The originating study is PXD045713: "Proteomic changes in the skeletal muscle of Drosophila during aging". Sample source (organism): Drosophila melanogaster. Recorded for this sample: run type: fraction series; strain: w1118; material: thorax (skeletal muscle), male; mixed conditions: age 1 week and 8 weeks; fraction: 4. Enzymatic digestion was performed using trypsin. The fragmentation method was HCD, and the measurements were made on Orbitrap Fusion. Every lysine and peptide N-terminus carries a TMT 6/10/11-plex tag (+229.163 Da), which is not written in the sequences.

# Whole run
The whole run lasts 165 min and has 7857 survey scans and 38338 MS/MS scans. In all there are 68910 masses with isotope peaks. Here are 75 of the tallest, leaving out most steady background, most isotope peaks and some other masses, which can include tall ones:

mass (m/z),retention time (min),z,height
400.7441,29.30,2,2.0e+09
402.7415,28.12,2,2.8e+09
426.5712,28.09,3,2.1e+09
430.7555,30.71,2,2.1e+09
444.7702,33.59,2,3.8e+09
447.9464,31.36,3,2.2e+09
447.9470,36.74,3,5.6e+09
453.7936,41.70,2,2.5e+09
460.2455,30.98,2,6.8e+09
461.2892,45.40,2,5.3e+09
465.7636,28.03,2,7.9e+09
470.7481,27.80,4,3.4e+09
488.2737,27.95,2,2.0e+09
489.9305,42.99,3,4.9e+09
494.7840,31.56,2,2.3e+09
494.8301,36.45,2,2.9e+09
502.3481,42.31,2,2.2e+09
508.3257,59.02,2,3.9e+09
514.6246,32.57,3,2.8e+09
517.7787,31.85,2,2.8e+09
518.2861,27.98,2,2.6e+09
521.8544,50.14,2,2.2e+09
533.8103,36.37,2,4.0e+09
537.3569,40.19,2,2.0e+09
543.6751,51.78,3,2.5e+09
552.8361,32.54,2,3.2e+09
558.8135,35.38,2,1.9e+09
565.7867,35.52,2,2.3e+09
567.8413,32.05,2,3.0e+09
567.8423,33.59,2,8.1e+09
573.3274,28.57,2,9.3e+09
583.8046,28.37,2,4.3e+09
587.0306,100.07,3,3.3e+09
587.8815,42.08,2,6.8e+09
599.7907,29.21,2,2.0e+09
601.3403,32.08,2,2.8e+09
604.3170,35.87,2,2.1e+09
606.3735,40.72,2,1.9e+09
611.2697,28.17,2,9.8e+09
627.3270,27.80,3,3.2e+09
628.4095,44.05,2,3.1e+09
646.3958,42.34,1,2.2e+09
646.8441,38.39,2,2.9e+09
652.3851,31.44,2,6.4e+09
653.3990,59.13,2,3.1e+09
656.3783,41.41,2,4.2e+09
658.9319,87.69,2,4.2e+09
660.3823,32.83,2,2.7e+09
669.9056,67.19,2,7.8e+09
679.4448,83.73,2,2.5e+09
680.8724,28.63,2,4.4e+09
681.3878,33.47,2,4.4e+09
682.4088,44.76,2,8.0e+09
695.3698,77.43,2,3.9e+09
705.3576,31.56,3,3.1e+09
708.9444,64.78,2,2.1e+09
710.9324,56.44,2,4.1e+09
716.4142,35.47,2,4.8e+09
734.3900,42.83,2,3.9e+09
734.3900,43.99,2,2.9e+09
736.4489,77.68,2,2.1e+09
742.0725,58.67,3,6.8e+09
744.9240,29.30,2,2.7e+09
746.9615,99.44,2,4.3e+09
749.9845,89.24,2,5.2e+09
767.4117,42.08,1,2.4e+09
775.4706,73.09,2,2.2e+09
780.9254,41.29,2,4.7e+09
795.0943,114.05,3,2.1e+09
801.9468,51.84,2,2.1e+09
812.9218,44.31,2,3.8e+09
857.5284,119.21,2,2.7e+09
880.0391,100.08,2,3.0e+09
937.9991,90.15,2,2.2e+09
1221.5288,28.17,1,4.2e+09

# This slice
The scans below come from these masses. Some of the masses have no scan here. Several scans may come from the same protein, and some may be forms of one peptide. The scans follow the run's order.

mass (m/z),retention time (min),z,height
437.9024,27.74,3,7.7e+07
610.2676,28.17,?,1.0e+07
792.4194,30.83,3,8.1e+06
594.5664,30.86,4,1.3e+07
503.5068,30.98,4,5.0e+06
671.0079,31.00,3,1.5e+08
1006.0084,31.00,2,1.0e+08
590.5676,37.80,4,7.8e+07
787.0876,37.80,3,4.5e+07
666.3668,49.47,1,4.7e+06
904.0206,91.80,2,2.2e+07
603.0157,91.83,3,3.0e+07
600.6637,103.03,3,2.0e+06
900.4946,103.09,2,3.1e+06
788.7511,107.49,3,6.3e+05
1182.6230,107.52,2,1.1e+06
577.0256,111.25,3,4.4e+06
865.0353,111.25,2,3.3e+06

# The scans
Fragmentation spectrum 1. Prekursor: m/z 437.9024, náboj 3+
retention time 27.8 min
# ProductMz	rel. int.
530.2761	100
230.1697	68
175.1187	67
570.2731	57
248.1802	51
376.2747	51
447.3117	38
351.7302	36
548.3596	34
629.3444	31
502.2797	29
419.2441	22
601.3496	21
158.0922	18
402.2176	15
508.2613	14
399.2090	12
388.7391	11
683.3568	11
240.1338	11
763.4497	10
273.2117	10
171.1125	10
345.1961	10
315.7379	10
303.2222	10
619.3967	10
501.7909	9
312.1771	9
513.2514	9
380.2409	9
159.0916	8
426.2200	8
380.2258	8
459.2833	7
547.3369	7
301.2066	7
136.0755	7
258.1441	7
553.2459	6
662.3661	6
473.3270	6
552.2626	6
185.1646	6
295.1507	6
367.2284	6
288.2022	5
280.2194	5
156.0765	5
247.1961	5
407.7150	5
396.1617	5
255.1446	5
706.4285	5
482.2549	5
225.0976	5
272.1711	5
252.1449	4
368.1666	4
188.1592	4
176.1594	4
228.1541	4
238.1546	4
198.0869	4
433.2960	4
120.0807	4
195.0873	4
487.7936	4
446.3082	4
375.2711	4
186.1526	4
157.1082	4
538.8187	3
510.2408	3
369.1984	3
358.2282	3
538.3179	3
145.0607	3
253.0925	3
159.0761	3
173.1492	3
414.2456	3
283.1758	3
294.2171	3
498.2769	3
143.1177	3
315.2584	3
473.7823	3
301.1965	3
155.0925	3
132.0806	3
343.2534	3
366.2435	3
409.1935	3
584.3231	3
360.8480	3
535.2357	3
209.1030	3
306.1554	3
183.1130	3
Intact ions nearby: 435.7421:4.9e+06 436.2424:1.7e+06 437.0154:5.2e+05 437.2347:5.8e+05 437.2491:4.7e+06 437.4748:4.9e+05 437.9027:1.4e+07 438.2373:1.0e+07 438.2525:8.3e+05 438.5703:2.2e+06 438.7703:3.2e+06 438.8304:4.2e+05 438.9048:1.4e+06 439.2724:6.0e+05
Peptide call: DGQVIGSGGHR
ID confidence: very strong
From: Contactin (Cont, Q9VN14)
Peaks accounted for:
m/z 157.11: y1-H2O
m/z 158.09: y1-NH3
m/z 175.12: y1
m/z 230.17: cleaved tag
m/z 240.13: internal-IGS-H2O
m/z 258.14: internal-IGS
m/z 295.15: y2-NH3
m/z 312.18: y2
m/z 345.20: b1
m/z 369.20: y3
m/z 402.22: b2
m/z 409.19: y4-NH3
m/z 426.22: y4
m/z 502.28: a3
m/z 513.25: y5
m/z 530.28: b3
m/z 552.26: y6-H2O
m/z 553.25: y6-NH3
m/z 570.27: y6
m/z 601.35: a4
m/z 629.34: b4
m/z 683.36: y7

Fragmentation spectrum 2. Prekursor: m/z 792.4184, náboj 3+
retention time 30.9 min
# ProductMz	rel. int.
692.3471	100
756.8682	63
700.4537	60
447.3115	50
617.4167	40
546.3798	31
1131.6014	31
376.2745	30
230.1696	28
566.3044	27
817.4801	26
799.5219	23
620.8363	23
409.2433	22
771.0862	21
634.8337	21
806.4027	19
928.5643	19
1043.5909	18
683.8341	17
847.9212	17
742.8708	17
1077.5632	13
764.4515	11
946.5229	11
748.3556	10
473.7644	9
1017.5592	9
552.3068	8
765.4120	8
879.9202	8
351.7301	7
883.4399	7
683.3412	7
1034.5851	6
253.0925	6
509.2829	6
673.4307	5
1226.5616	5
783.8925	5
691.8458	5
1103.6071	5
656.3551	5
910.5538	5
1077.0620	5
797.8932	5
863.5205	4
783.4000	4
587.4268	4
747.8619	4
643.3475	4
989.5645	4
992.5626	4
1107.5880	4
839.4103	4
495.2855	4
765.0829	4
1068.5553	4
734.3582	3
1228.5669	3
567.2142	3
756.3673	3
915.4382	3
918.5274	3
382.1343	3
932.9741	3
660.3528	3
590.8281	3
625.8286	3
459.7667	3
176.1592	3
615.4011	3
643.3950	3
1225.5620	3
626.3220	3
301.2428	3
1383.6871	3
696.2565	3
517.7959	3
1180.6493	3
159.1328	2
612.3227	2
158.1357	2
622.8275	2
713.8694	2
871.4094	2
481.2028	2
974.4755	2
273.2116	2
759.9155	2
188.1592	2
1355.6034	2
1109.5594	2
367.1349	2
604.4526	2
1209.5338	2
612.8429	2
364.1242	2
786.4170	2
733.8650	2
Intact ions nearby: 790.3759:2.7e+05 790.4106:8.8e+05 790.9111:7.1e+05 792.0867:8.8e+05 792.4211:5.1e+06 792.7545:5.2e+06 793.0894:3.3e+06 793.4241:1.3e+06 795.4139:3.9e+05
Peptide call: KDDEANHDEVM[Oxidation]AVAK
ID confidence: very strong
From: Purine nucleoside phosphorylase (CG16760, Q7KV94)
Peaks accounted for:
m/z 230.17: cleaved tag
m/z 253.09: internal-HD
m/z 351.73: b2²⁺
m/z 364.12: internal-HDE-H2O
m/z 367.13: internal-NHD
m/z 376.27: y1
m/z 382.13: internal-HDE
m/z 409.24: b3²⁺
m/z 447.31: y2
m/z 473.76: b4²⁺
m/z 481.20: internal-HDEV
m/z 509.28: b5²⁺
m/z 546.38: y3
m/z 566.30: b6²⁺
m/z 587.43: b1
m/z 590.83: y9-CH4SO²⁺
m/z 617.42: y4
m/z 622.83: y9²⁺
m/z 625.83: b7-H2O²⁺
m/z 626.32: b7-NH3²⁺
m/z 634.83: b7²⁺
m/z 683.34: b8-H2O²⁺
m/z 683.83: b8-NH3²⁺
m/z 692.35: b8²⁺
m/z 700.45: y5-CH4SO
m/z 747.86: b9-H2O²⁺
m/z 748.36: b9-NH3²⁺
m/z 756.87: b9²⁺
m/z 764.45: y5
m/z 771.09: precursor-CH4SO³⁺
m/z 786.42: precursor-H2O³⁺
m/z 797.89: b10-NH3²⁺
m/z 799.52: y6-CH4SO
m/z 806.40: b10²⁺
m/z 817.48: b3
m/z 863.52: y6
m/z 871.41: b11-NH3²⁺
m/z 879.92: b11²⁺
m/z 915.44: b12²⁺
m/z 918.53: a4
m/z 928.56: y7-CH4SO
m/z 946.52: b4
m/z 989.56: a5
m/z 992.56: y7
m/z 1017.56: b5
m/z 1043.59: y8-CH4SO
m/z 1103.61: a6
m/z 1107.59: y8
m/z 1131.60: b6
m/z 1180.65: y9-CH4SO
m/z 1383.69: b8

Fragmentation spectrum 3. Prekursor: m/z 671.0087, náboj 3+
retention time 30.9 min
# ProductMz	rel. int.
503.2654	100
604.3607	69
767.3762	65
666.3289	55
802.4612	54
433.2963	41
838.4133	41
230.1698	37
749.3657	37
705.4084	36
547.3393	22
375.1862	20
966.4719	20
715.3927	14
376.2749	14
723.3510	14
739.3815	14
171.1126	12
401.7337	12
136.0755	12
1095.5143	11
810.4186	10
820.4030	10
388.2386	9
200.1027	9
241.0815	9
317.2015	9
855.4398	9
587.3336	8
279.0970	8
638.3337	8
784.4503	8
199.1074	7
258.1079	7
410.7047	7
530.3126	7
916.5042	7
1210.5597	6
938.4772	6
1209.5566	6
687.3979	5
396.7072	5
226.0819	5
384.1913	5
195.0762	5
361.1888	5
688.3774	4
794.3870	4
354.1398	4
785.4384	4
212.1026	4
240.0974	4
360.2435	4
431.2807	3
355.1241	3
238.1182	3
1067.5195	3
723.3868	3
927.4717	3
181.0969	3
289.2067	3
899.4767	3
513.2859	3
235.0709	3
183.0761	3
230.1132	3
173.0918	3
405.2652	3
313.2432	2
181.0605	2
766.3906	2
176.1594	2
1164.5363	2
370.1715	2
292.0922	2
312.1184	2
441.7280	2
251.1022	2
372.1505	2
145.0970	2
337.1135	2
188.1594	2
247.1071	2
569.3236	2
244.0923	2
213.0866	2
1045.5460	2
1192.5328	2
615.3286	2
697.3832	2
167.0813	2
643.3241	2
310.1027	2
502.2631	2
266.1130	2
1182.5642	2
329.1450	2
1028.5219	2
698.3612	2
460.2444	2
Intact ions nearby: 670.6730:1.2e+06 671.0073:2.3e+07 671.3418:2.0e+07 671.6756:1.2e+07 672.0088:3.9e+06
Peptide call: SADYTAQENPTGNGK
ID confidence: very strong
From: Purine nucleoside phosphorylase (CG16760, Q7KV94)
Peaks accounted for:
m/z 136.08: Y immonium
m/z 145.10: internal-TA-CO
m/z 171.11: internal-PT-CO
m/z 173.09: internal-TA
m/z 181.10: internal-PT-H2O
m/z 199.11: internal-PT
m/z 200.10: internal-AQ
m/z 212.10: internal-NP
m/z 226.08: internal-EN-H2O
m/z 230.11: internal-QE-CO
m/z 230.17: cleaved tag
m/z 240.10: internal-QE-H2O
m/z 244.09: internal-EN
m/z 251.10: internal-DY-CO
m/z 258.11: internal-QE
m/z 279.10: internal-DY
m/z 289.21: a1
m/z 317.20: b1
m/z 329.15: internal-AQE
m/z 354.14: internal-QEN-H2O
m/z 360.24: a2
m/z 370.17: internal-NPTG
m/z 372.15: internal-QEN
m/z 376.27: y1
m/z 388.24: b2
m/z 401.73: y6²⁺
m/z 433.30: y2
m/z 503.27: b3
m/z 530.31: y3-NH3
m/z 547.34: y3
m/z 587.33: y4-NH3
m/z 604.36: y4
m/z 638.33: a4
m/z 666.33: b4
m/z 687.40: y5-H2O
m/z 688.38: y5-NH3
m/z 705.41: y5
m/z 739.38: a5
m/z 749.37: b5-H2O
m/z 767.38: b5
m/z 784.45: y6-H2O
m/z 785.44: y6-NH3
m/z 802.46: y6
m/z 810.42: a6
m/z 820.40: b6-H2O
m/z 838.41: b6
m/z 899.48: y7-NH3
m/z 916.50: y7
m/z 938.48: a7
m/z 966.47: b7
m/z 1028.52: y8-NH3
m/z 1045.55: y8
m/z 1067.52: a8
m/z 1095.51: b8
m/z 1192.53: b9-NH3
m/z 1209.56: b9
m/z 1210.56: b9 iso1

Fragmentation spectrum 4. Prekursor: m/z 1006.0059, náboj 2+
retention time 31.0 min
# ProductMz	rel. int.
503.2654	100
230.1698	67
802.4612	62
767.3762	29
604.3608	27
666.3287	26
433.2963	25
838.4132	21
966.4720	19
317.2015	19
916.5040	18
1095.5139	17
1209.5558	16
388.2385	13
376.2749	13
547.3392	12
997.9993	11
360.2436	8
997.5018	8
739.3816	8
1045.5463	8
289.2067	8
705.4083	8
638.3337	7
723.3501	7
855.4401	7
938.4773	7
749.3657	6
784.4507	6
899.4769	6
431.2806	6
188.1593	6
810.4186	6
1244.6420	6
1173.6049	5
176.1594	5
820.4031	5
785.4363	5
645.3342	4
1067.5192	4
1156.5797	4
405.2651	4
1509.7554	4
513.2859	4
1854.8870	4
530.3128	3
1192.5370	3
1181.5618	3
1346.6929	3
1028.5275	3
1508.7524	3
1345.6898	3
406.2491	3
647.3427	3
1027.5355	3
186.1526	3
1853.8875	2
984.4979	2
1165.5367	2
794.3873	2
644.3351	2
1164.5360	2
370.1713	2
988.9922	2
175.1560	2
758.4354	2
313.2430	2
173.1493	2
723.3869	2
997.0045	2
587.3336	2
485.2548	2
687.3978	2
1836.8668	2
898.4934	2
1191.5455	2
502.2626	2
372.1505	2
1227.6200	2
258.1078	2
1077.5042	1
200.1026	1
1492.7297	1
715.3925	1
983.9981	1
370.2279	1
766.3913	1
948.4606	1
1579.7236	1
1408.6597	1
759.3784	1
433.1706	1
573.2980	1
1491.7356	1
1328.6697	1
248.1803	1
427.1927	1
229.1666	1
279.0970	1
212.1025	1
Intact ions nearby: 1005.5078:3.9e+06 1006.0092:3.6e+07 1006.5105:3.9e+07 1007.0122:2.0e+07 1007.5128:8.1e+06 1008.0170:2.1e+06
The same neutral mass as scan 3, at another charge and at about the same time. Shared peaks include that scan's y1, y2, y3, y4, y5, y6, y7 and y8.
Peptide call: SADYTAQENPTGNGK
ID confidence: very strong
From: Purine nucleoside phosphorylase (CG16760, Q7KV94)
Peaks accounted for:
m/z 200.10: internal-AQ
m/z 212.10: internal-NP
m/z 230.17: cleaved tag
m/z 258.11: internal-QE
m/z 279.10: internal-DY
m/z 289.21: a1
m/z 317.20: b1
m/z 360.24: a2
m/z 370.17: internal-NPTG
m/z 370.23: b2-H2O
m/z 372.15: internal-QEN
m/z 376.27: y1
m/z 388.24: b2
m/z 427.19: internal-PTGNG
m/z 433.30: y2
m/z 485.25: b3-H2O
m/z 503.27: b3
m/z 530.31: y3-NH3
m/z 547.34: y3
m/z 587.33: y4-NH3
m/z 604.36: y4
m/z 638.33: a4
m/z 666.33: b4
m/z 687.40: y5-H2O
m/z 705.41: y5
m/z 739.38: a5
m/z 749.37: b5-H2O
m/z 767.38: b5
m/z 784.45: y6-H2O
m/z 785.44: y6-NH3
m/z 802.46: y6
m/z 810.42: a6
m/z 820.40: b6-H2O
m/z 838.41: b6
m/z 898.49: y7-H2O
m/z 899.48: y7-NH3
m/z 916.50: y7
m/z 938.48: a7
m/z 948.46: b7-H2O
m/z 966.47: b7
m/z 997.00: precursor-H2O²⁺
m/z 997.50: precursor-NH3²⁺
m/z 998.00: precursor-NH3²⁺ iso1
m/z 1027.54: y8-H2O
m/z 1028.53: y8-NH3
m/z 1045.55: y8
m/z 1067.52: a8
m/z 1077.50: b8-H2O
m/z 1095.51: b8
m/z 1156.58: y9-NH3
m/z 1173.60: y9
m/z 1181.56: a9
m/z 1191.55: b9-H2O
m/z 1192.54: b9-NH3
m/z 1209.56: b9
m/z 1227.62: y10-NH3
m/z 1244.64: y10
m/z 1328.67: y11-NH3
m/z 1345.69: y11
m/z 1346.69: y11 iso1
m/z 1491.74: y12-NH3
m/z 1492.73: y12-NH3 iso1
m/z 1508.75: y12
m/z 1509.76: y12 iso1

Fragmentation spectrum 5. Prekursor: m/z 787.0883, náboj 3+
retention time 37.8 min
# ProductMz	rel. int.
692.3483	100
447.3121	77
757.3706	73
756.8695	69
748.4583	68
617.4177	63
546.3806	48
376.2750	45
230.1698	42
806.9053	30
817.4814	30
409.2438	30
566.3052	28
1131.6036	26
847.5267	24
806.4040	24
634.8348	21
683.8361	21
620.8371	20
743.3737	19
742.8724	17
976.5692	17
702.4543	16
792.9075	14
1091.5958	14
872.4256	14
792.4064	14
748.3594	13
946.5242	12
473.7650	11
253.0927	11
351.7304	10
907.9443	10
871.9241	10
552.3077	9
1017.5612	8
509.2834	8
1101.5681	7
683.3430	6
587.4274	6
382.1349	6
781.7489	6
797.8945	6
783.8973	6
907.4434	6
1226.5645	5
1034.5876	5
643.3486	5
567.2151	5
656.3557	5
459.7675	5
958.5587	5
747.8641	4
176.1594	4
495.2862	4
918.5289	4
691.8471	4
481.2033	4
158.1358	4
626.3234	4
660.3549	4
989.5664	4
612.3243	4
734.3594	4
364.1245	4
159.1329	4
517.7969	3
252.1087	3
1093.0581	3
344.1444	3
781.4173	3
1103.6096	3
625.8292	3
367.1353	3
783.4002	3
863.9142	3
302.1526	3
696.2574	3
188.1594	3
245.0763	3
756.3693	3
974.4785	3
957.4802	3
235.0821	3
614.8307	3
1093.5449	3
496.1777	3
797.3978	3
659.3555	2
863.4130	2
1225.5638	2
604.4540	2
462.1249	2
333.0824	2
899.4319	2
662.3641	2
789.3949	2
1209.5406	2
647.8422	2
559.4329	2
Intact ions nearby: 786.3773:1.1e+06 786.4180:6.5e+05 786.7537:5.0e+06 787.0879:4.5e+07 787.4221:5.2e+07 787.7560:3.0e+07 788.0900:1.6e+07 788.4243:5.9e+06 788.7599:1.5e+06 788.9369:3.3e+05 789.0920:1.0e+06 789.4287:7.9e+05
Compared with scan 2, the neutral mass is about 15.99 Da lighter. Recurring here: scan 2's b7²⁺, b8²⁺, b9²⁺, b10²⁺, y1, y2, y3 and y4. Moved by the same mass, divided by the ion's charge: that scan's b11²⁺ to 871.92, b12²⁺ to 907.44, y5 to 748.46, y6 to 847.53, y7 to 976.57.
Peptide call: KDDEANHDEVMAVAK
ID confidence: very strong
From: Purine nucleoside phosphorylase (CG16760, Q7KV94)
Peaks accounted for:
m/z 230.17: cleaved tag
m/z 245.08: internal-DE
m/z 252.11: internal-NH
m/z 253.09: internal-HD
m/z 302.15: internal-VMA
m/z 344.14: internal-DEV
m/z 351.73: b2²⁺
m/z 364.12: internal-HDE-H2O
m/z 367.14: internal-NHD
m/z 376.28: y1
m/z 382.13: internal-HDE
m/z 409.24: b3²⁺
m/z 447.31: y2
m/z 473.77: b4²⁺
m/z 481.20: internal-HDEV
m/z 496.18: internal-NHDE
m/z 509.28: b5²⁺
m/z 546.38: y3
m/z 559.43: a1
m/z 566.31: b6²⁺
m/z 587.43: b1
m/z 614.83: y9²⁺
m/z 617.42: y4
m/z 625.83: b7-H2O²⁺
m/z 626.32: b7-NH3²⁺
m/z 634.83: b7²⁺
m/z 683.34: b8-H2O²⁺
m/z 683.84: b8-NH3²⁺
m/z 692.35: b8²⁺
m/z 702.45: b2
m/z 747.86: b9-H2O²⁺
m/z 748.36: b9-NH3²⁺
m/z 748.46: y5
m/z 756.87: b9²⁺
m/z 757.37: b9²⁺ iso1
m/z 781.42: precursor-NH3³⁺
m/z 781.75: precursor-NH3³⁺ iso1
m/z 797.40: b10-H2O²⁺
m/z 797.89: b10-NH3²⁺
m/z 806.40: b10²⁺
m/z 806.91: b10²⁺ iso1
m/z 817.48: b3
m/z 847.53: y6
m/z 863.41: b11-NH3²⁺
m/z 863.91: b11-NH3²⁺ iso1
m/z 871.92: b11²⁺
m/z 872.43: b11²⁺ iso1
m/z 907.44: b12²⁺
m/z 907.94: b12²⁺ iso1
m/z 918.53: a4
m/z 946.52: b4
m/z 958.56: y7-H2O
m/z 976.57: y7
m/z 989.57: a5
m/z 1017.56: b5
m/z 1091.60: y8
m/z 1103.61: a6
m/z 1131.60: b6

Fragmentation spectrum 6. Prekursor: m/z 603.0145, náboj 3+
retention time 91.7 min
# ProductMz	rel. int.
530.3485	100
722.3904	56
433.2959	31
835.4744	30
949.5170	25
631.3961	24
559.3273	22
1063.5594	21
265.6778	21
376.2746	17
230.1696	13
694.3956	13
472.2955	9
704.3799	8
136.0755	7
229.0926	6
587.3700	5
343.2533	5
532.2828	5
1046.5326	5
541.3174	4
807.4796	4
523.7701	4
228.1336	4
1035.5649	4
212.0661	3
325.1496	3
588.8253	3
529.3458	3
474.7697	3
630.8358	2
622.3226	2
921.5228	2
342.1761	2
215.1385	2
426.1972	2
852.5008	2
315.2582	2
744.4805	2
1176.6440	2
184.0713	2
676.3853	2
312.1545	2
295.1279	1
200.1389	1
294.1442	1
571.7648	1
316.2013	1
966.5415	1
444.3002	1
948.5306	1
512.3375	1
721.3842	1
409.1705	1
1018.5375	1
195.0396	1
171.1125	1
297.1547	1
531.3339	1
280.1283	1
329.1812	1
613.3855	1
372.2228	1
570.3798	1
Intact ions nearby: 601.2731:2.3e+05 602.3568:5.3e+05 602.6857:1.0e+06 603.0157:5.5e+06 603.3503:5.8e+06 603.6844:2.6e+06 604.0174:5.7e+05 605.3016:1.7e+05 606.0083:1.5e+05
Peptide call: LESYINNLTPGK
ID confidence: very strong
From: Contactin (Cont, Q9VN14)
Peaks accounted for:
m/z 136.08: Y immonium
m/z 200.14: internal-IN-CO
m/z 215.14: internal-LT
m/z 228.13: internal-IN
m/z 229.09: internal-NN
m/z 230.17: cleaved tag
m/z 265.68: y3²⁺
m/z 315.26: a1
m/z 316.20: y4²⁺
m/z 329.18: internal-NLT
m/z 342.18: internal-INN
m/z 343.25: b1
m/z 376.27: y1
m/z 433.30: y2
m/z 444.30: a2
m/z 472.30: b2
m/z 512.34: y3-H2O
m/z 530.35: y3
m/z 531.33: a3
m/z 541.32: b3-H2O
m/z 559.33: b3
m/z 613.39: y4-H2O
m/z 631.40: y4
m/z 694.40: a4
m/z 704.38: b4-H2O
m/z 722.39: b4
m/z 744.48: y5
m/z 807.48: a5
m/z 835.47: b5
m/z 921.52: a6
m/z 949.52: b6
m/z 1035.56: a7
m/z 1046.53: b7-NH3
m/z 1063.56: b7
m/z 1176.64: b8

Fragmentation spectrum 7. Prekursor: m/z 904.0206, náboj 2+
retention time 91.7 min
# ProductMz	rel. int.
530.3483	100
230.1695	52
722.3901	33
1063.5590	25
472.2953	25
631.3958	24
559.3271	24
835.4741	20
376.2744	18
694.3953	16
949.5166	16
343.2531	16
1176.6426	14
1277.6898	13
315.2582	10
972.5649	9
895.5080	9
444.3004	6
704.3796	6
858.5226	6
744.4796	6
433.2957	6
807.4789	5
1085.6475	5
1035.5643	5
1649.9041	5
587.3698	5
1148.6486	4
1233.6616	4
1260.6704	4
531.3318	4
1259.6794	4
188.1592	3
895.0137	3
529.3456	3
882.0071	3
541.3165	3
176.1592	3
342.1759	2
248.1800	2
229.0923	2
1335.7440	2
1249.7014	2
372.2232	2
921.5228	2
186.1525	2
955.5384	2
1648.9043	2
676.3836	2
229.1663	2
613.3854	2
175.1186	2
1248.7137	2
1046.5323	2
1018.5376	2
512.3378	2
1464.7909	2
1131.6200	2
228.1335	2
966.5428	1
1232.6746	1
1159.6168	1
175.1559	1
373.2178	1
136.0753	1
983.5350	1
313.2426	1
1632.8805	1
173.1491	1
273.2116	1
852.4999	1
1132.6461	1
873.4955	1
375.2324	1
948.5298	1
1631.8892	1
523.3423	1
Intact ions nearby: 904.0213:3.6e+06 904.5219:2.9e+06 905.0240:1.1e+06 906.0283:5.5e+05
The same neutral mass as scan 6, at another charge and at about the same time. Recurring here: scan 6's b6, b7, b8, y1, y2, y3, y4 and y5.
Peptide call: LESYINNLTPGK
ID confidence: very strong
From: Contactin (Cont, Q9VN14)
Peaks accounted for:
m/z 136.08: Y immonium
m/z 228.13: internal-IN
m/z 229.09: internal-NN
m/z 230.17: cleaved tag
m/z 315.26: a1
m/z 342.18: internal-INN
m/z 343.25: b1
m/z 376.27: y1
m/z 433.30: y2
m/z 444.30: a2
m/z 472.30: b2
m/z 512.34: y3-H2O
m/z 530.35: y3
m/z 531.33: a3
m/z 541.32: b3-H2O
m/z 559.33: b3
m/z 613.39: y4-H2O
m/z 631.40: y4
m/z 694.40: a4
m/z 704.38: b4-H2O
m/z 722.39: b4
m/z 744.48: y5
m/z 807.48: a5
m/z 835.47: b5
m/z 858.52: y6
m/z 895.01: precursor-H2O²⁺
m/z 895.51: precursor-NH3²⁺
m/z 921.52: a6
m/z 949.52: b6
m/z 955.54: y7-NH3
m/z 972.56: y7
m/z 1035.56: a7
m/z 1046.53: b7-NH3
m/z 1063.56: b7
m/z 1085.65: y8
m/z 1148.65: a8
m/z 1159.62: b8-NH3
m/z 1176.64: b8
m/z 1248.71: y9
m/z 1249.70: a9
m/z 1259.68: b9-H2O
m/z 1260.67: b9-NH3
m/z 1277.69: b9
m/z 1335.74: y10
m/z 1464.79: y11

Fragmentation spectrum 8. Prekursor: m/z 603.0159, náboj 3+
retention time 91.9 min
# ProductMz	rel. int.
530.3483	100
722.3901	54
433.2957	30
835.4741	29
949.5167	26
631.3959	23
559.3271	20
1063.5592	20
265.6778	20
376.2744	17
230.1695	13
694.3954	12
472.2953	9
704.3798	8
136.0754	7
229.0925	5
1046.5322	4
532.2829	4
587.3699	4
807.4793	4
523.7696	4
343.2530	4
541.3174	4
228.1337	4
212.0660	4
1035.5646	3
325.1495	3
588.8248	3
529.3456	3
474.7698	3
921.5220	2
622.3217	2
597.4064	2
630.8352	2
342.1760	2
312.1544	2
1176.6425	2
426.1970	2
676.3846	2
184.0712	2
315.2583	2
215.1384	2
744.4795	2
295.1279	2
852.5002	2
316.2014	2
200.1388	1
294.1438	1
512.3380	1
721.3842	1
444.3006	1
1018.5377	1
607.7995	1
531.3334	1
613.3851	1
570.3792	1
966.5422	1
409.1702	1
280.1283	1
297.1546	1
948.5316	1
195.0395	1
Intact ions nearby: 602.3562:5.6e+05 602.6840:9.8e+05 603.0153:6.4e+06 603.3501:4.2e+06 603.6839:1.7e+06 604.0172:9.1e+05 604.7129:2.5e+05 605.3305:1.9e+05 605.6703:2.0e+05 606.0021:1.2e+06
Same neutral mass as scan 7, at another charge and at about the same time. Shared peaks include that scan's b6, b7, b8, y1, y2, y3, y4 and y5.
Peptide call: LESYINNLTPGK
ID confidence: very strong
From: Contactin (Cont, Q9VN14)
Peaks accounted for:
m/z 136.08: Y immonium
m/z 200.14: internal-IN-CO
m/z 215.14: internal-LT
m/z 228.13: internal-IN
m/z 229.09: internal-NN
m/z 230.17: cleaved tag
m/z 265.68: y3²⁺
m/z 315.26: a1
m/z 316.20: y4²⁺
m/z 342.18: internal-INN
m/z 343.25: b1
m/z 376.27: y1
m/z 433.30: y2
m/z 444.30: a2
m/z 472.30: b2
m/z 512.34: y3-H2O
m/z 530.35: y3
m/z 531.33: a3
m/z 541.32: b3-H2O
m/z 559.33: b3
m/z 613.39: y4-H2O
m/z 631.40: y4
m/z 694.40: a4
m/z 704.38: b4-H2O
m/z 722.39: b4
m/z 744.48: y5
m/z 807.48: a5
m/z 835.47: b5
m/z 921.52: a6
m/z 949.52: b6
m/z 1035.56: a7
m/z 1046.53: b7-NH3
m/z 1063.56: b7
m/z 1176.64: b8

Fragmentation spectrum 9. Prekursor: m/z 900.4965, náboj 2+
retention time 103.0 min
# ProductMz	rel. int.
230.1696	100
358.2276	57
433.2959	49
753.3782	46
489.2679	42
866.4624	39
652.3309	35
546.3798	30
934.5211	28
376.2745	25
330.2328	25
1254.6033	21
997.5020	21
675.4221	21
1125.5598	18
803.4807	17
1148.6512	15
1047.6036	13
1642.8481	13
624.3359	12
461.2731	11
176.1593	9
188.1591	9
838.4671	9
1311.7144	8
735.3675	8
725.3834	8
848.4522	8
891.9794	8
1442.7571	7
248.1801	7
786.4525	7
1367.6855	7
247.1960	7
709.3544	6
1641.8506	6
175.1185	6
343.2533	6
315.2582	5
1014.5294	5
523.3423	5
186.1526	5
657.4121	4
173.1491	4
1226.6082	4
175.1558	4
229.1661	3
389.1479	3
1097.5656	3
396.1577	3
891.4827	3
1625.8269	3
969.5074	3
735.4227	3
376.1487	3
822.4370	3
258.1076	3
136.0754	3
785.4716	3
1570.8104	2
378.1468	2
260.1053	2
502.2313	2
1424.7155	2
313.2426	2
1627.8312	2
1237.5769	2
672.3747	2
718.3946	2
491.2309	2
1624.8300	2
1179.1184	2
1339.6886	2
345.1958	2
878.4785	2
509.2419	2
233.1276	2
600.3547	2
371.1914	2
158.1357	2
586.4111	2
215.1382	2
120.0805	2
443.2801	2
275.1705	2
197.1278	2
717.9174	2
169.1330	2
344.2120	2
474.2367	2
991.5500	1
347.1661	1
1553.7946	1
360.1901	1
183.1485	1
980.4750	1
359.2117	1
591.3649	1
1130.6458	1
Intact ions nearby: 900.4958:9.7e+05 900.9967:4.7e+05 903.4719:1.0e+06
Peptide call: QMYTLMQEIGK
ID confidence: strong
From: Cytochrome P450 6g1 (Cyp6g1, Q9V674)
Peaks accounted for:
m/z 136.08: Y immonium
m/z 197.13: internal-TL-H2O
m/z 215.14: internal-TL
m/z 230.17: cleaved tag
m/z 258.11: internal-QE
m/z 260.11: internal-MQ
m/z 330.23: a1
m/z 358.23: b1
m/z 371.19: internal-QEI
m/z 376.27: y1
m/z 378.15: internal-MYT-H2O
m/z 389.15: internal-MQE
m/z 396.16: internal-MYT
m/z 433.30: y2
m/z 461.27: a2
m/z 474.24: internal-TLMQ
m/z 489.27: b2
m/z 502.23: internal-LMQE
m/z 509.24: internal-MYTL
m/z 546.38: y3
m/z 624.34: a3
m/z 652.33: b3
m/z 657.41: y4-H2O
m/z 675.42: y4
m/z 725.38: a4
m/z 735.37: b4-H2O
m/z 753.38: b4
m/z 785.47: y5-H2O
m/z 786.45: y5-NH3
m/z 803.48: y5
m/z 838.47: a5
m/z 848.45: b5-H2O
m/z 866.46: b5
m/z 891.48: precursor-H2O²⁺
m/z 891.98: precursor-NH3²⁺
m/z 934.52: y6
m/z 969.51: a6
m/z 980.48: b6-NH3
m/z 997.50: b6
m/z 1047.60: y7
m/z 1097.57: a7
m/z 1125.56: b7
m/z 1130.65: y8-H2O
m/z 1148.65: y8
m/z 1226.61: a8
m/z 1237.58: b8-NH3
m/z 1254.60: b8
m/z 1311.71: y9
m/z 1339.69: a9
m/z 1367.69: b9
m/z 1424.72: b10
m/z 1442.76: y10

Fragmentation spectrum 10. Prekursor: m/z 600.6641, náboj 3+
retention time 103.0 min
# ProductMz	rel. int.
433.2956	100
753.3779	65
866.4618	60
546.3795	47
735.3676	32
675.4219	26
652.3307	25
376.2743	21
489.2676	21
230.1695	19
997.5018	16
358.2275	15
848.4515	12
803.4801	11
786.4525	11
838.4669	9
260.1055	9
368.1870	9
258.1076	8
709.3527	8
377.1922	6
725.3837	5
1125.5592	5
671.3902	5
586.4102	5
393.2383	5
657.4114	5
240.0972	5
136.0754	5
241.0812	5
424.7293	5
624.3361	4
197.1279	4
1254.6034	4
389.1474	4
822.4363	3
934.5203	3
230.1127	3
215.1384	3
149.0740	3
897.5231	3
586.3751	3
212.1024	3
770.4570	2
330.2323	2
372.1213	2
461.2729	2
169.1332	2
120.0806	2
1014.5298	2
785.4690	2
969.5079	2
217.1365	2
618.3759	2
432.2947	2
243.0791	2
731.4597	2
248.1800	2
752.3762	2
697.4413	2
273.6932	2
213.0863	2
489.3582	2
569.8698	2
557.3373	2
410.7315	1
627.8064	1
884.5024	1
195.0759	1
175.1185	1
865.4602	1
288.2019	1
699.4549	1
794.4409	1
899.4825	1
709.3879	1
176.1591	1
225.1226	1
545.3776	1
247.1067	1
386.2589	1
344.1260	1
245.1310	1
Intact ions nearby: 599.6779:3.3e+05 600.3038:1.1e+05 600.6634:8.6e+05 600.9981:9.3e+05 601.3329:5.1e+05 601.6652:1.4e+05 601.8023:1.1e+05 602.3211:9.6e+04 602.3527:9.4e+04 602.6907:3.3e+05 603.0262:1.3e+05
The same neutral mass as scan 9, in a different charge state and at about the same time. Recurring here: scan 9's b7, b8, y1, y2, y3, y4, y5 and y6.
Peptide call: QMYTLMQEIGK
ID confidence: very strong
From: Cytochrome P450 6g1 (Cyp6g1, Q9V674)
Peaks accounted for:
m/z 136.08: Y immonium
m/z 197.13: internal-TL-H2O
m/z 215.14: internal-TL
m/z 217.14: internal-LM-CO
m/z 230.11: internal-QE-CO
m/z 230.17: cleaved tag
m/z 240.10: internal-QE-H2O
m/z 245.13: internal-LM
m/z 258.11: internal-QE
m/z 260.11: internal-MQ
m/z 273.69: y3²⁺
m/z 330.23: a1
m/z 358.23: b1
m/z 376.27: y1
m/z 389.15: internal-MQE
m/z 393.24: y5-H2O²⁺
m/z 433.30: y2
m/z 461.27: a2
m/z 489.27: b2
m/z 546.38: y3
m/z 624.34: a3
m/z 652.33: b3
m/z 657.41: y4-H2O
m/z 675.42: y4
m/z 725.38: a4
m/z 735.37: b4-H2O
m/z 753.38: b4
m/z 785.47: y5-H2O
m/z 786.45: y5-NH3
m/z 803.48: y5
m/z 838.47: a5
m/z 848.45: b5-H2O
m/z 866.46: b5
m/z 934.52: y6
m/z 969.51: a6
m/z 997.50: b6
m/z 1125.56: b7
m/z 1254.60: b8

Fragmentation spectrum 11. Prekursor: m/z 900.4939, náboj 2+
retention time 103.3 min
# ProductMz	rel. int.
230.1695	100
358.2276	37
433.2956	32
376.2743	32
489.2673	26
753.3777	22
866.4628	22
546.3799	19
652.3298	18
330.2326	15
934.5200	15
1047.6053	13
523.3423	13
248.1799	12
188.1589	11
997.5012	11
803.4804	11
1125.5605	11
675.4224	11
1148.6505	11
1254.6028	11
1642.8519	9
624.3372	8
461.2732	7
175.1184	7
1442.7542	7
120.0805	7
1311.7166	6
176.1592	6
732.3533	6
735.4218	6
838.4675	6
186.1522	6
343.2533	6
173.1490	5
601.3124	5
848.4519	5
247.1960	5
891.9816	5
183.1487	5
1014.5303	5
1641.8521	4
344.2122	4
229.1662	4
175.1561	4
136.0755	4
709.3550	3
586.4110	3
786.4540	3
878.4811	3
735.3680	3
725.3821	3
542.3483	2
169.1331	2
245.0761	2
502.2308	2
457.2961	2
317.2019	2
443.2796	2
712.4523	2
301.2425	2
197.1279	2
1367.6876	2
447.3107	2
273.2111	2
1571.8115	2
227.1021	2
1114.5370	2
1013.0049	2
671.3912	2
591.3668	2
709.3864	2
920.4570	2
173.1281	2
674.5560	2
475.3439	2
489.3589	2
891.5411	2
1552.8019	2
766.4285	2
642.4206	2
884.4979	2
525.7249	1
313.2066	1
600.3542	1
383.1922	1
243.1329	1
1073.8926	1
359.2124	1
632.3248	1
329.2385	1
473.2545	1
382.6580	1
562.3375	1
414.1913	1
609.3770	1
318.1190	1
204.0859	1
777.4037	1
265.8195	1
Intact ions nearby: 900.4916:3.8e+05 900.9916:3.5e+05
Same neutral mass as scan 10, in a different charge state and at about the same time. Recurring here: that scan's b7, b8, y1, y2, y3, y4, y5 and y6.
Peptide call: QMYTLMQEIGK
ID confidence: very strong
From: Cytochrome P450 6g1 (Cyp6g1, Q9V674)
Peaks accounted for:
m/z 136.08: Y immonium
m/z 230.17: cleaved tag
m/z 243.13: internal-EI
m/z 330.23: a1
m/z 358.23: b1
m/z 376.27: y1
m/z 433.30: y2
m/z 461.27: a2
m/z 489.27: b2
m/z 502.23: internal-LMQE
m/z 546.38: y3
m/z 624.34: a3
m/z 652.33: b3
m/z 675.42: y4
m/z 725.38: a4
m/z 735.37: b4-H2O
m/z 753.38: b4
m/z 786.45: y5-NH3
m/z 803.48: y5
m/z 838.47: a5
m/z 848.45: b5-H2O
m/z 866.46: b5
m/z 891.98: precursor-NH3²⁺
m/z 934.52: y6
m/z 997.50: b6
m/z 1047.61: y7
m/z 1125.56: b7
m/z 1148.65: y8
m/z 1254.60: b8
m/z 1311.72: y9
m/z 1367.69: b9
m/z 1442.75: y10

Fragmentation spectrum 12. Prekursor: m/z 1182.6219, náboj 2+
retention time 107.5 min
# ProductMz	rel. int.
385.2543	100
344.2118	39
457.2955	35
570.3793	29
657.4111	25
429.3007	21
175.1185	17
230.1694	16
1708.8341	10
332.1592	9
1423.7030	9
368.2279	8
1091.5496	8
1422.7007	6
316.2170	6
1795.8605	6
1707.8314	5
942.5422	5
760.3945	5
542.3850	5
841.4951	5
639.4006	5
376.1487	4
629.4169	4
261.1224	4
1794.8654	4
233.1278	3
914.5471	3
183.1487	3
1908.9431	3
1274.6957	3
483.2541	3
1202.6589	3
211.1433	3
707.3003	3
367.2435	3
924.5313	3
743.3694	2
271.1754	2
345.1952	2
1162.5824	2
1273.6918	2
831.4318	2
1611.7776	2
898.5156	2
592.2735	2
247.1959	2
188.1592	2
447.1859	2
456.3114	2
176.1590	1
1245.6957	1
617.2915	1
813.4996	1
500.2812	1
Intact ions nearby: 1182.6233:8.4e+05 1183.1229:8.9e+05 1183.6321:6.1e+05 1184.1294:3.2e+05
Peptide call: NILSPSTPYAPYAPYDPLR
ID confidence: very strong
From: Kinesin heavy chain 73, isoform E (Khc-73, A0A0B4KFR5)
Peaks accounted for:
m/z 175.12: y1
m/z 183.15: internal-PL-CO
m/z 211.14: internal-PL
m/z 230.17: cleaved tag
m/z 233.13: internal-PY-CO
m/z 261.12: internal-PY
m/z 271.18: y2-NH3
m/z 316.22: a1
m/z 332.16: internal-PYA
m/z 344.21: b1
m/z 367.24: y3-H2O
m/z 368.23: y3-NH3
m/z 376.15: internal-PYD
m/z 385.25: y3
m/z 429.30: a2
m/z 447.19: internal-APYD
m/z 457.30: b2
m/z 483.25: y4-NH3
m/z 500.28: y4
m/z 542.39: a3
m/z 570.38: b3
m/z 592.27: internal-PYAPY
m/z 617.29: internal-PSTPYA
m/z 629.42: a4
m/z 639.40: b4-H2O
m/z 657.41: b4
m/z 707.30: internal-PYAPYD
m/z 743.37: y6-NH3
m/z 760.39: y6
m/z 813.50: a6
m/z 831.43: y7
m/z 841.50: b6
m/z 914.55: a7
m/z 924.53: b7-H2O
m/z 942.54: b7
m/z 1091.55: y9
m/z 1162.58: y10
m/z 1202.66: b9
m/z 1245.70: a10
m/z 1273.69: b10
m/z 1274.70: b10 iso1
m/z 1422.70: y12
m/z 1423.70: y12 iso1
m/z 1707.83: y15
m/z 1708.83: y15 iso1
m/z 1794.87: y16
m/z 1795.86: y16 iso1

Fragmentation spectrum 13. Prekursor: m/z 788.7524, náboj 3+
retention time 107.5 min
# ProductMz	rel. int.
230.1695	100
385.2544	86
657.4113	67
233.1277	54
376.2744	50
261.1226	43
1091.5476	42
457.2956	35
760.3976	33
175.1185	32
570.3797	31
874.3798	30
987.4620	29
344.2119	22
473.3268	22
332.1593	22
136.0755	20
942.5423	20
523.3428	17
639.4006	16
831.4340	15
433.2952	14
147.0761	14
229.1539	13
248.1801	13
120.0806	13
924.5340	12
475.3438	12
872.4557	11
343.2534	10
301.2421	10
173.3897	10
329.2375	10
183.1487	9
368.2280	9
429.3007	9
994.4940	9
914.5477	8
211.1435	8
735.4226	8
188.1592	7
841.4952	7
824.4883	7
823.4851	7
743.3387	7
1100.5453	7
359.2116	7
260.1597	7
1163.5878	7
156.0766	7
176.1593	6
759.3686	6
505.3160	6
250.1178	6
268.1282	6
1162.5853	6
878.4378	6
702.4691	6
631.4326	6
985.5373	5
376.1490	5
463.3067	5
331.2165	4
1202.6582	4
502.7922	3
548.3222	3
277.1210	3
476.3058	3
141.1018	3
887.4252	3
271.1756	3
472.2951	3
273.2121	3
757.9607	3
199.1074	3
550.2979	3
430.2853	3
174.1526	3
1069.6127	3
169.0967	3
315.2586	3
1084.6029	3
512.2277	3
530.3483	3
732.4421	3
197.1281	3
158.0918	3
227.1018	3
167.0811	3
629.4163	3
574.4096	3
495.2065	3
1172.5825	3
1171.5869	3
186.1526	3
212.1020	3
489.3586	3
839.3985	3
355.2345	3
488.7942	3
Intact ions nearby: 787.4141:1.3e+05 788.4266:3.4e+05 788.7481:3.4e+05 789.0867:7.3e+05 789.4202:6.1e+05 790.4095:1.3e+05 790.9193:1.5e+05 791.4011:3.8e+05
The same neutral mass as scan 12, at another charge and at about the same time. Shared peaks include that scan's b7, b9, y1, y3, y6, y7, y9 and y10.
Peptide call: NILSPSTPYAPYAPYDPLR
ID confidence: very strong
From: Kinesin heavy chain 73, isoform E (Khc-73, A0A0B4KFR5)
Peaks accounted for:
m/z 136.08: Y immonium
m/z 158.09: y1-NH3
m/z 175.12: y1
m/z 230.17: cleaved tag
m/z 271.18: y2-NH3
m/z 332.16: internal-PYA
m/z 344.21: b1
m/z 368.23: y3-NH3
m/z 376.15: internal-PYD
m/z 385.25: y3
m/z 429.30: a2
m/z 457.30: b2
m/z 570.38: b3
m/z 629.42: a4
m/z 639.40: b4-H2O
m/z 657.41: b4
m/z 760.40: y6
m/z 823.49: b6-H2O
m/z 824.49: b6-H2O iso1
m/z 831.43: y7
m/z 841.50: b6
m/z 914.55: a7
m/z 924.53: b7-H2O
m/z 942.54: b7
m/z 994.49: y8
m/z 1091.55: y9
m/z 1162.59: y10
m/z 1163.59: y10 iso1
m/z 1202.66: b9

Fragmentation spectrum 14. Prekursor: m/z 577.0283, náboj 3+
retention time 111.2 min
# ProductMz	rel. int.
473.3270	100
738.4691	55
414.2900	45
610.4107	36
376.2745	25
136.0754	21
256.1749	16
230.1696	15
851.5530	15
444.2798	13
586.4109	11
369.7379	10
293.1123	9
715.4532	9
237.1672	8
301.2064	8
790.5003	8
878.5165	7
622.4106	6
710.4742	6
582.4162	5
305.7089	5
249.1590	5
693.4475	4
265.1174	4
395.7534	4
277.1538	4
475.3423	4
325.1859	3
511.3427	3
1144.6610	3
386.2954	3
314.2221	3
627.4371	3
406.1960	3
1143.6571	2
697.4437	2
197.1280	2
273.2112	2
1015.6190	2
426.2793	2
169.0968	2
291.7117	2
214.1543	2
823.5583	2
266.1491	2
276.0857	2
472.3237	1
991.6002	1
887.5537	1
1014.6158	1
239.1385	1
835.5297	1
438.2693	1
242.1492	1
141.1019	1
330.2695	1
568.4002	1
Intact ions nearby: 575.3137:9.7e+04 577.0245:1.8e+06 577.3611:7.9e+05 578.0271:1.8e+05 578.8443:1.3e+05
Peptide call: ALPVQIYELPK
ID confidence: very strong
From: GH27705p (CG5758, Q8MSH1)
Peaks accounted for:
m/z 136.08: Y immonium
m/z 197.13: internal-PV
m/z 214.15: internal-QI-CO
m/z 230.17: cleaved tag
m/z 237.17: y2²⁺
m/z 242.15: internal-QI
m/z 249.16: internal-IY-CO
m/z 265.12: internal-YE-CO
m/z 273.21: a1
m/z 277.15: internal-IY
m/z 293.11: internal-YE
m/z 301.21: b1
m/z 325.19: internal-PVQ
m/z 376.27: y1
m/z 386.30: a2
m/z 406.20: internal-IYE
m/z 414.29: b2
m/z 438.27: internal-LPVQ
m/z 473.33: y2
m/z 511.34: b3
m/z 568.40: y3-H2O
m/z 582.42: a4
m/z 586.41: y3
m/z 610.41: b4
m/z 697.44: y4-H2O
m/z 710.47: a5
m/z 715.45: y4
m/z 738.47: b5
m/z 823.56: a6
m/z 851.55: b6
m/z 878.52: y5
m/z 991.60: y6
m/z 1014.62: b7
m/z 1143.66: b8
m/z 1144.66: b8 iso1

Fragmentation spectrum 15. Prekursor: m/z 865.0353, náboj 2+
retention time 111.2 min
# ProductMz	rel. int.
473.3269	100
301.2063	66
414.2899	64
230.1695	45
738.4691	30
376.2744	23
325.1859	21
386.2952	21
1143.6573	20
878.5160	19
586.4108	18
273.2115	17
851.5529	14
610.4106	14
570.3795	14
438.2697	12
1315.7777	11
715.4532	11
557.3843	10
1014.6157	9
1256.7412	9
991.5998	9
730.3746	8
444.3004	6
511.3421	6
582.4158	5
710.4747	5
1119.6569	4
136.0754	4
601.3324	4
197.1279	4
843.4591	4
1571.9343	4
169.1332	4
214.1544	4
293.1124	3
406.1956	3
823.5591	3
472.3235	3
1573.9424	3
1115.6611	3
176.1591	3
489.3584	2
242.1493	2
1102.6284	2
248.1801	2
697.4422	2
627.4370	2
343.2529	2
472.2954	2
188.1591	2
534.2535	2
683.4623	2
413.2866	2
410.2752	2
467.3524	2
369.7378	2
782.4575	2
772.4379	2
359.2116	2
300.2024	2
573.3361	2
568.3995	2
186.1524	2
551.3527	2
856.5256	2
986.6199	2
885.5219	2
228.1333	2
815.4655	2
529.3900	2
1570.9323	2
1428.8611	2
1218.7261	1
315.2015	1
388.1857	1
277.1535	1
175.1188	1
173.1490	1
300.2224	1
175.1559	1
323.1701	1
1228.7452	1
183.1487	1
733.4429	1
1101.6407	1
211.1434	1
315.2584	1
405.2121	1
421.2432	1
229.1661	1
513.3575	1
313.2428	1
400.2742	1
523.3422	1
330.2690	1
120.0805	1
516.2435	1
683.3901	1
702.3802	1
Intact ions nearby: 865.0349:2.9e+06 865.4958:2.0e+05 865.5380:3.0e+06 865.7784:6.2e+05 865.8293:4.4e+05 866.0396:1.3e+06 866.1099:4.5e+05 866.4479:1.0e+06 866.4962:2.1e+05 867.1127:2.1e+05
The same neutral mass as scan 14, in a different charge state and at about the same time. The peaks in common include that scan's b7, b8, y1, y2, y3, y4, y5 and y6.
Peptide call: ALPVQIYELPK
ID confidence: very strong
From: GH27705p (CG5758, Q8MSH1)
Peaks accounted for:
m/z 136.08: Y immonium
m/z 169.13: internal-PV-CO
m/z 183.15: internal-LP-CO
m/z 197.13: internal-PV
m/z 211.14: internal-LP
m/z 214.15: internal-QI-CO
m/z 228.13: internal-VQ
m/z 230.17: cleaved tag
m/z 242.15: internal-QI
m/z 273.21: a1
m/z 277.15: internal-IY
m/z 293.11: internal-YE
m/z 301.21: b1
m/z 325.19: internal-PVQ
m/z 376.27: y1
m/z 386.30: a2
m/z 388.19: internal-IYE-H2O
m/z 405.21: internal-QIY
m/z 406.20: internal-IYE
m/z 414.29: b2
m/z 438.27: internal-LPVQ
m/z 473.33: y2
m/z 511.34: b3
m/z 534.25: internal-QIYE
m/z 568.40: y3-H2O
m/z 582.42: a4
m/z 586.41: y3
m/z 601.33: internal-PVQIY
m/z 610.41: b4
m/z 697.44: y4-H2O
m/z 710.47: a5
m/z 715.45: y4
m/z 730.37: internal-PVQIYE
m/z 738.47: b5
m/z 823.56: a6
m/z 851.55: b6
m/z 856.53: precursor-NH3²⁺
m/z 878.52: y5
m/z 986.62: a7
m/z 991.60: y6
m/z 1014.62: b7
m/z 1101.64: y7-H2O
m/z 1102.63: y7-NH3
m/z 1115.66: a8
m/z 1119.66: y7
m/z 1143.66: b8
m/z 1218.73: y8
m/z 1228.75: a9
m/z 1256.74: b9
m/z 1315.78: y9
m/z 1428.86: y10

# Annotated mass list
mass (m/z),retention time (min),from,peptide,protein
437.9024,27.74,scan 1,DGQVIGSGGHR,Cont
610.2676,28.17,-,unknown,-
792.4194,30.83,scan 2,KDDEANHDEVM[Oxidation]AVAK,Purine nucleoside phosphorylase (Q7KV94)
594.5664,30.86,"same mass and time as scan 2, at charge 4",KDDEANHDEVM[Oxidation]AVAK,Purine nucleoside phosphorylase (Q7KV94)
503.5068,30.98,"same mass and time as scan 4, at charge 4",SADYTAQENPTGNGK,Purine nucleoside phosphorylase (Q7KV94)
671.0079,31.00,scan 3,SADYTAQENPTGNGK,Purine nucleoside phosphorylase (Q7KV94)
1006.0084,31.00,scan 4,SADYTAQENPTGNGK,Purine nucleoside phosphorylase (Q7KV94)
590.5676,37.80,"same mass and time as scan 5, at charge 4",KDDEANHDEVMAVAK,Purine nucleoside phosphorylase (Q7KV94)
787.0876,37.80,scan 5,KDDEANHDEVMAVAK,Purine nucleoside phosphorylase (Q7KV94)
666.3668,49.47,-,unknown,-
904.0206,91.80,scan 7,LESYINNLTPGK,Cont
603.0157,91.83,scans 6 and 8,LESYINNLTPGK,Cont
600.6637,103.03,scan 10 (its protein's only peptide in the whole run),QMYTLMQEIGK,Cyp6g1 (rests on one peptide)
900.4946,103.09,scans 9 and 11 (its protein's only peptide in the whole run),QMYTLMQEIGK,Cyp6g1 (rests on one peptide)
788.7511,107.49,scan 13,NILSPSTPYAPYAPYDPLR,Khc-73
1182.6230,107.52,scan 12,NILSPSTPYAPYAPYDPLR,Khc-73
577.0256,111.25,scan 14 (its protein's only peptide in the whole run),ALPVQIYELPK,GH27705p (Q8MSH1) (rests on one peptide)
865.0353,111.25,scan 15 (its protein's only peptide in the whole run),ALPVQIYELPK,GH27705p (Q8MSH1) (rests on one peptide)

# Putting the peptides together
- Scans 1, 6, 7 and 8: 2 peptides of Contactin (Cont, Q9VN14). These scans cover residues 794-804 and 1317-1328 of its 1390 residues.
- Scans 2, 3, 4 and 5: 2 peptides of Purine nucleoside phosphorylase (CG16760, Q7KV94). These scans cover residues 34-48 and 317-331 of its 353 residues.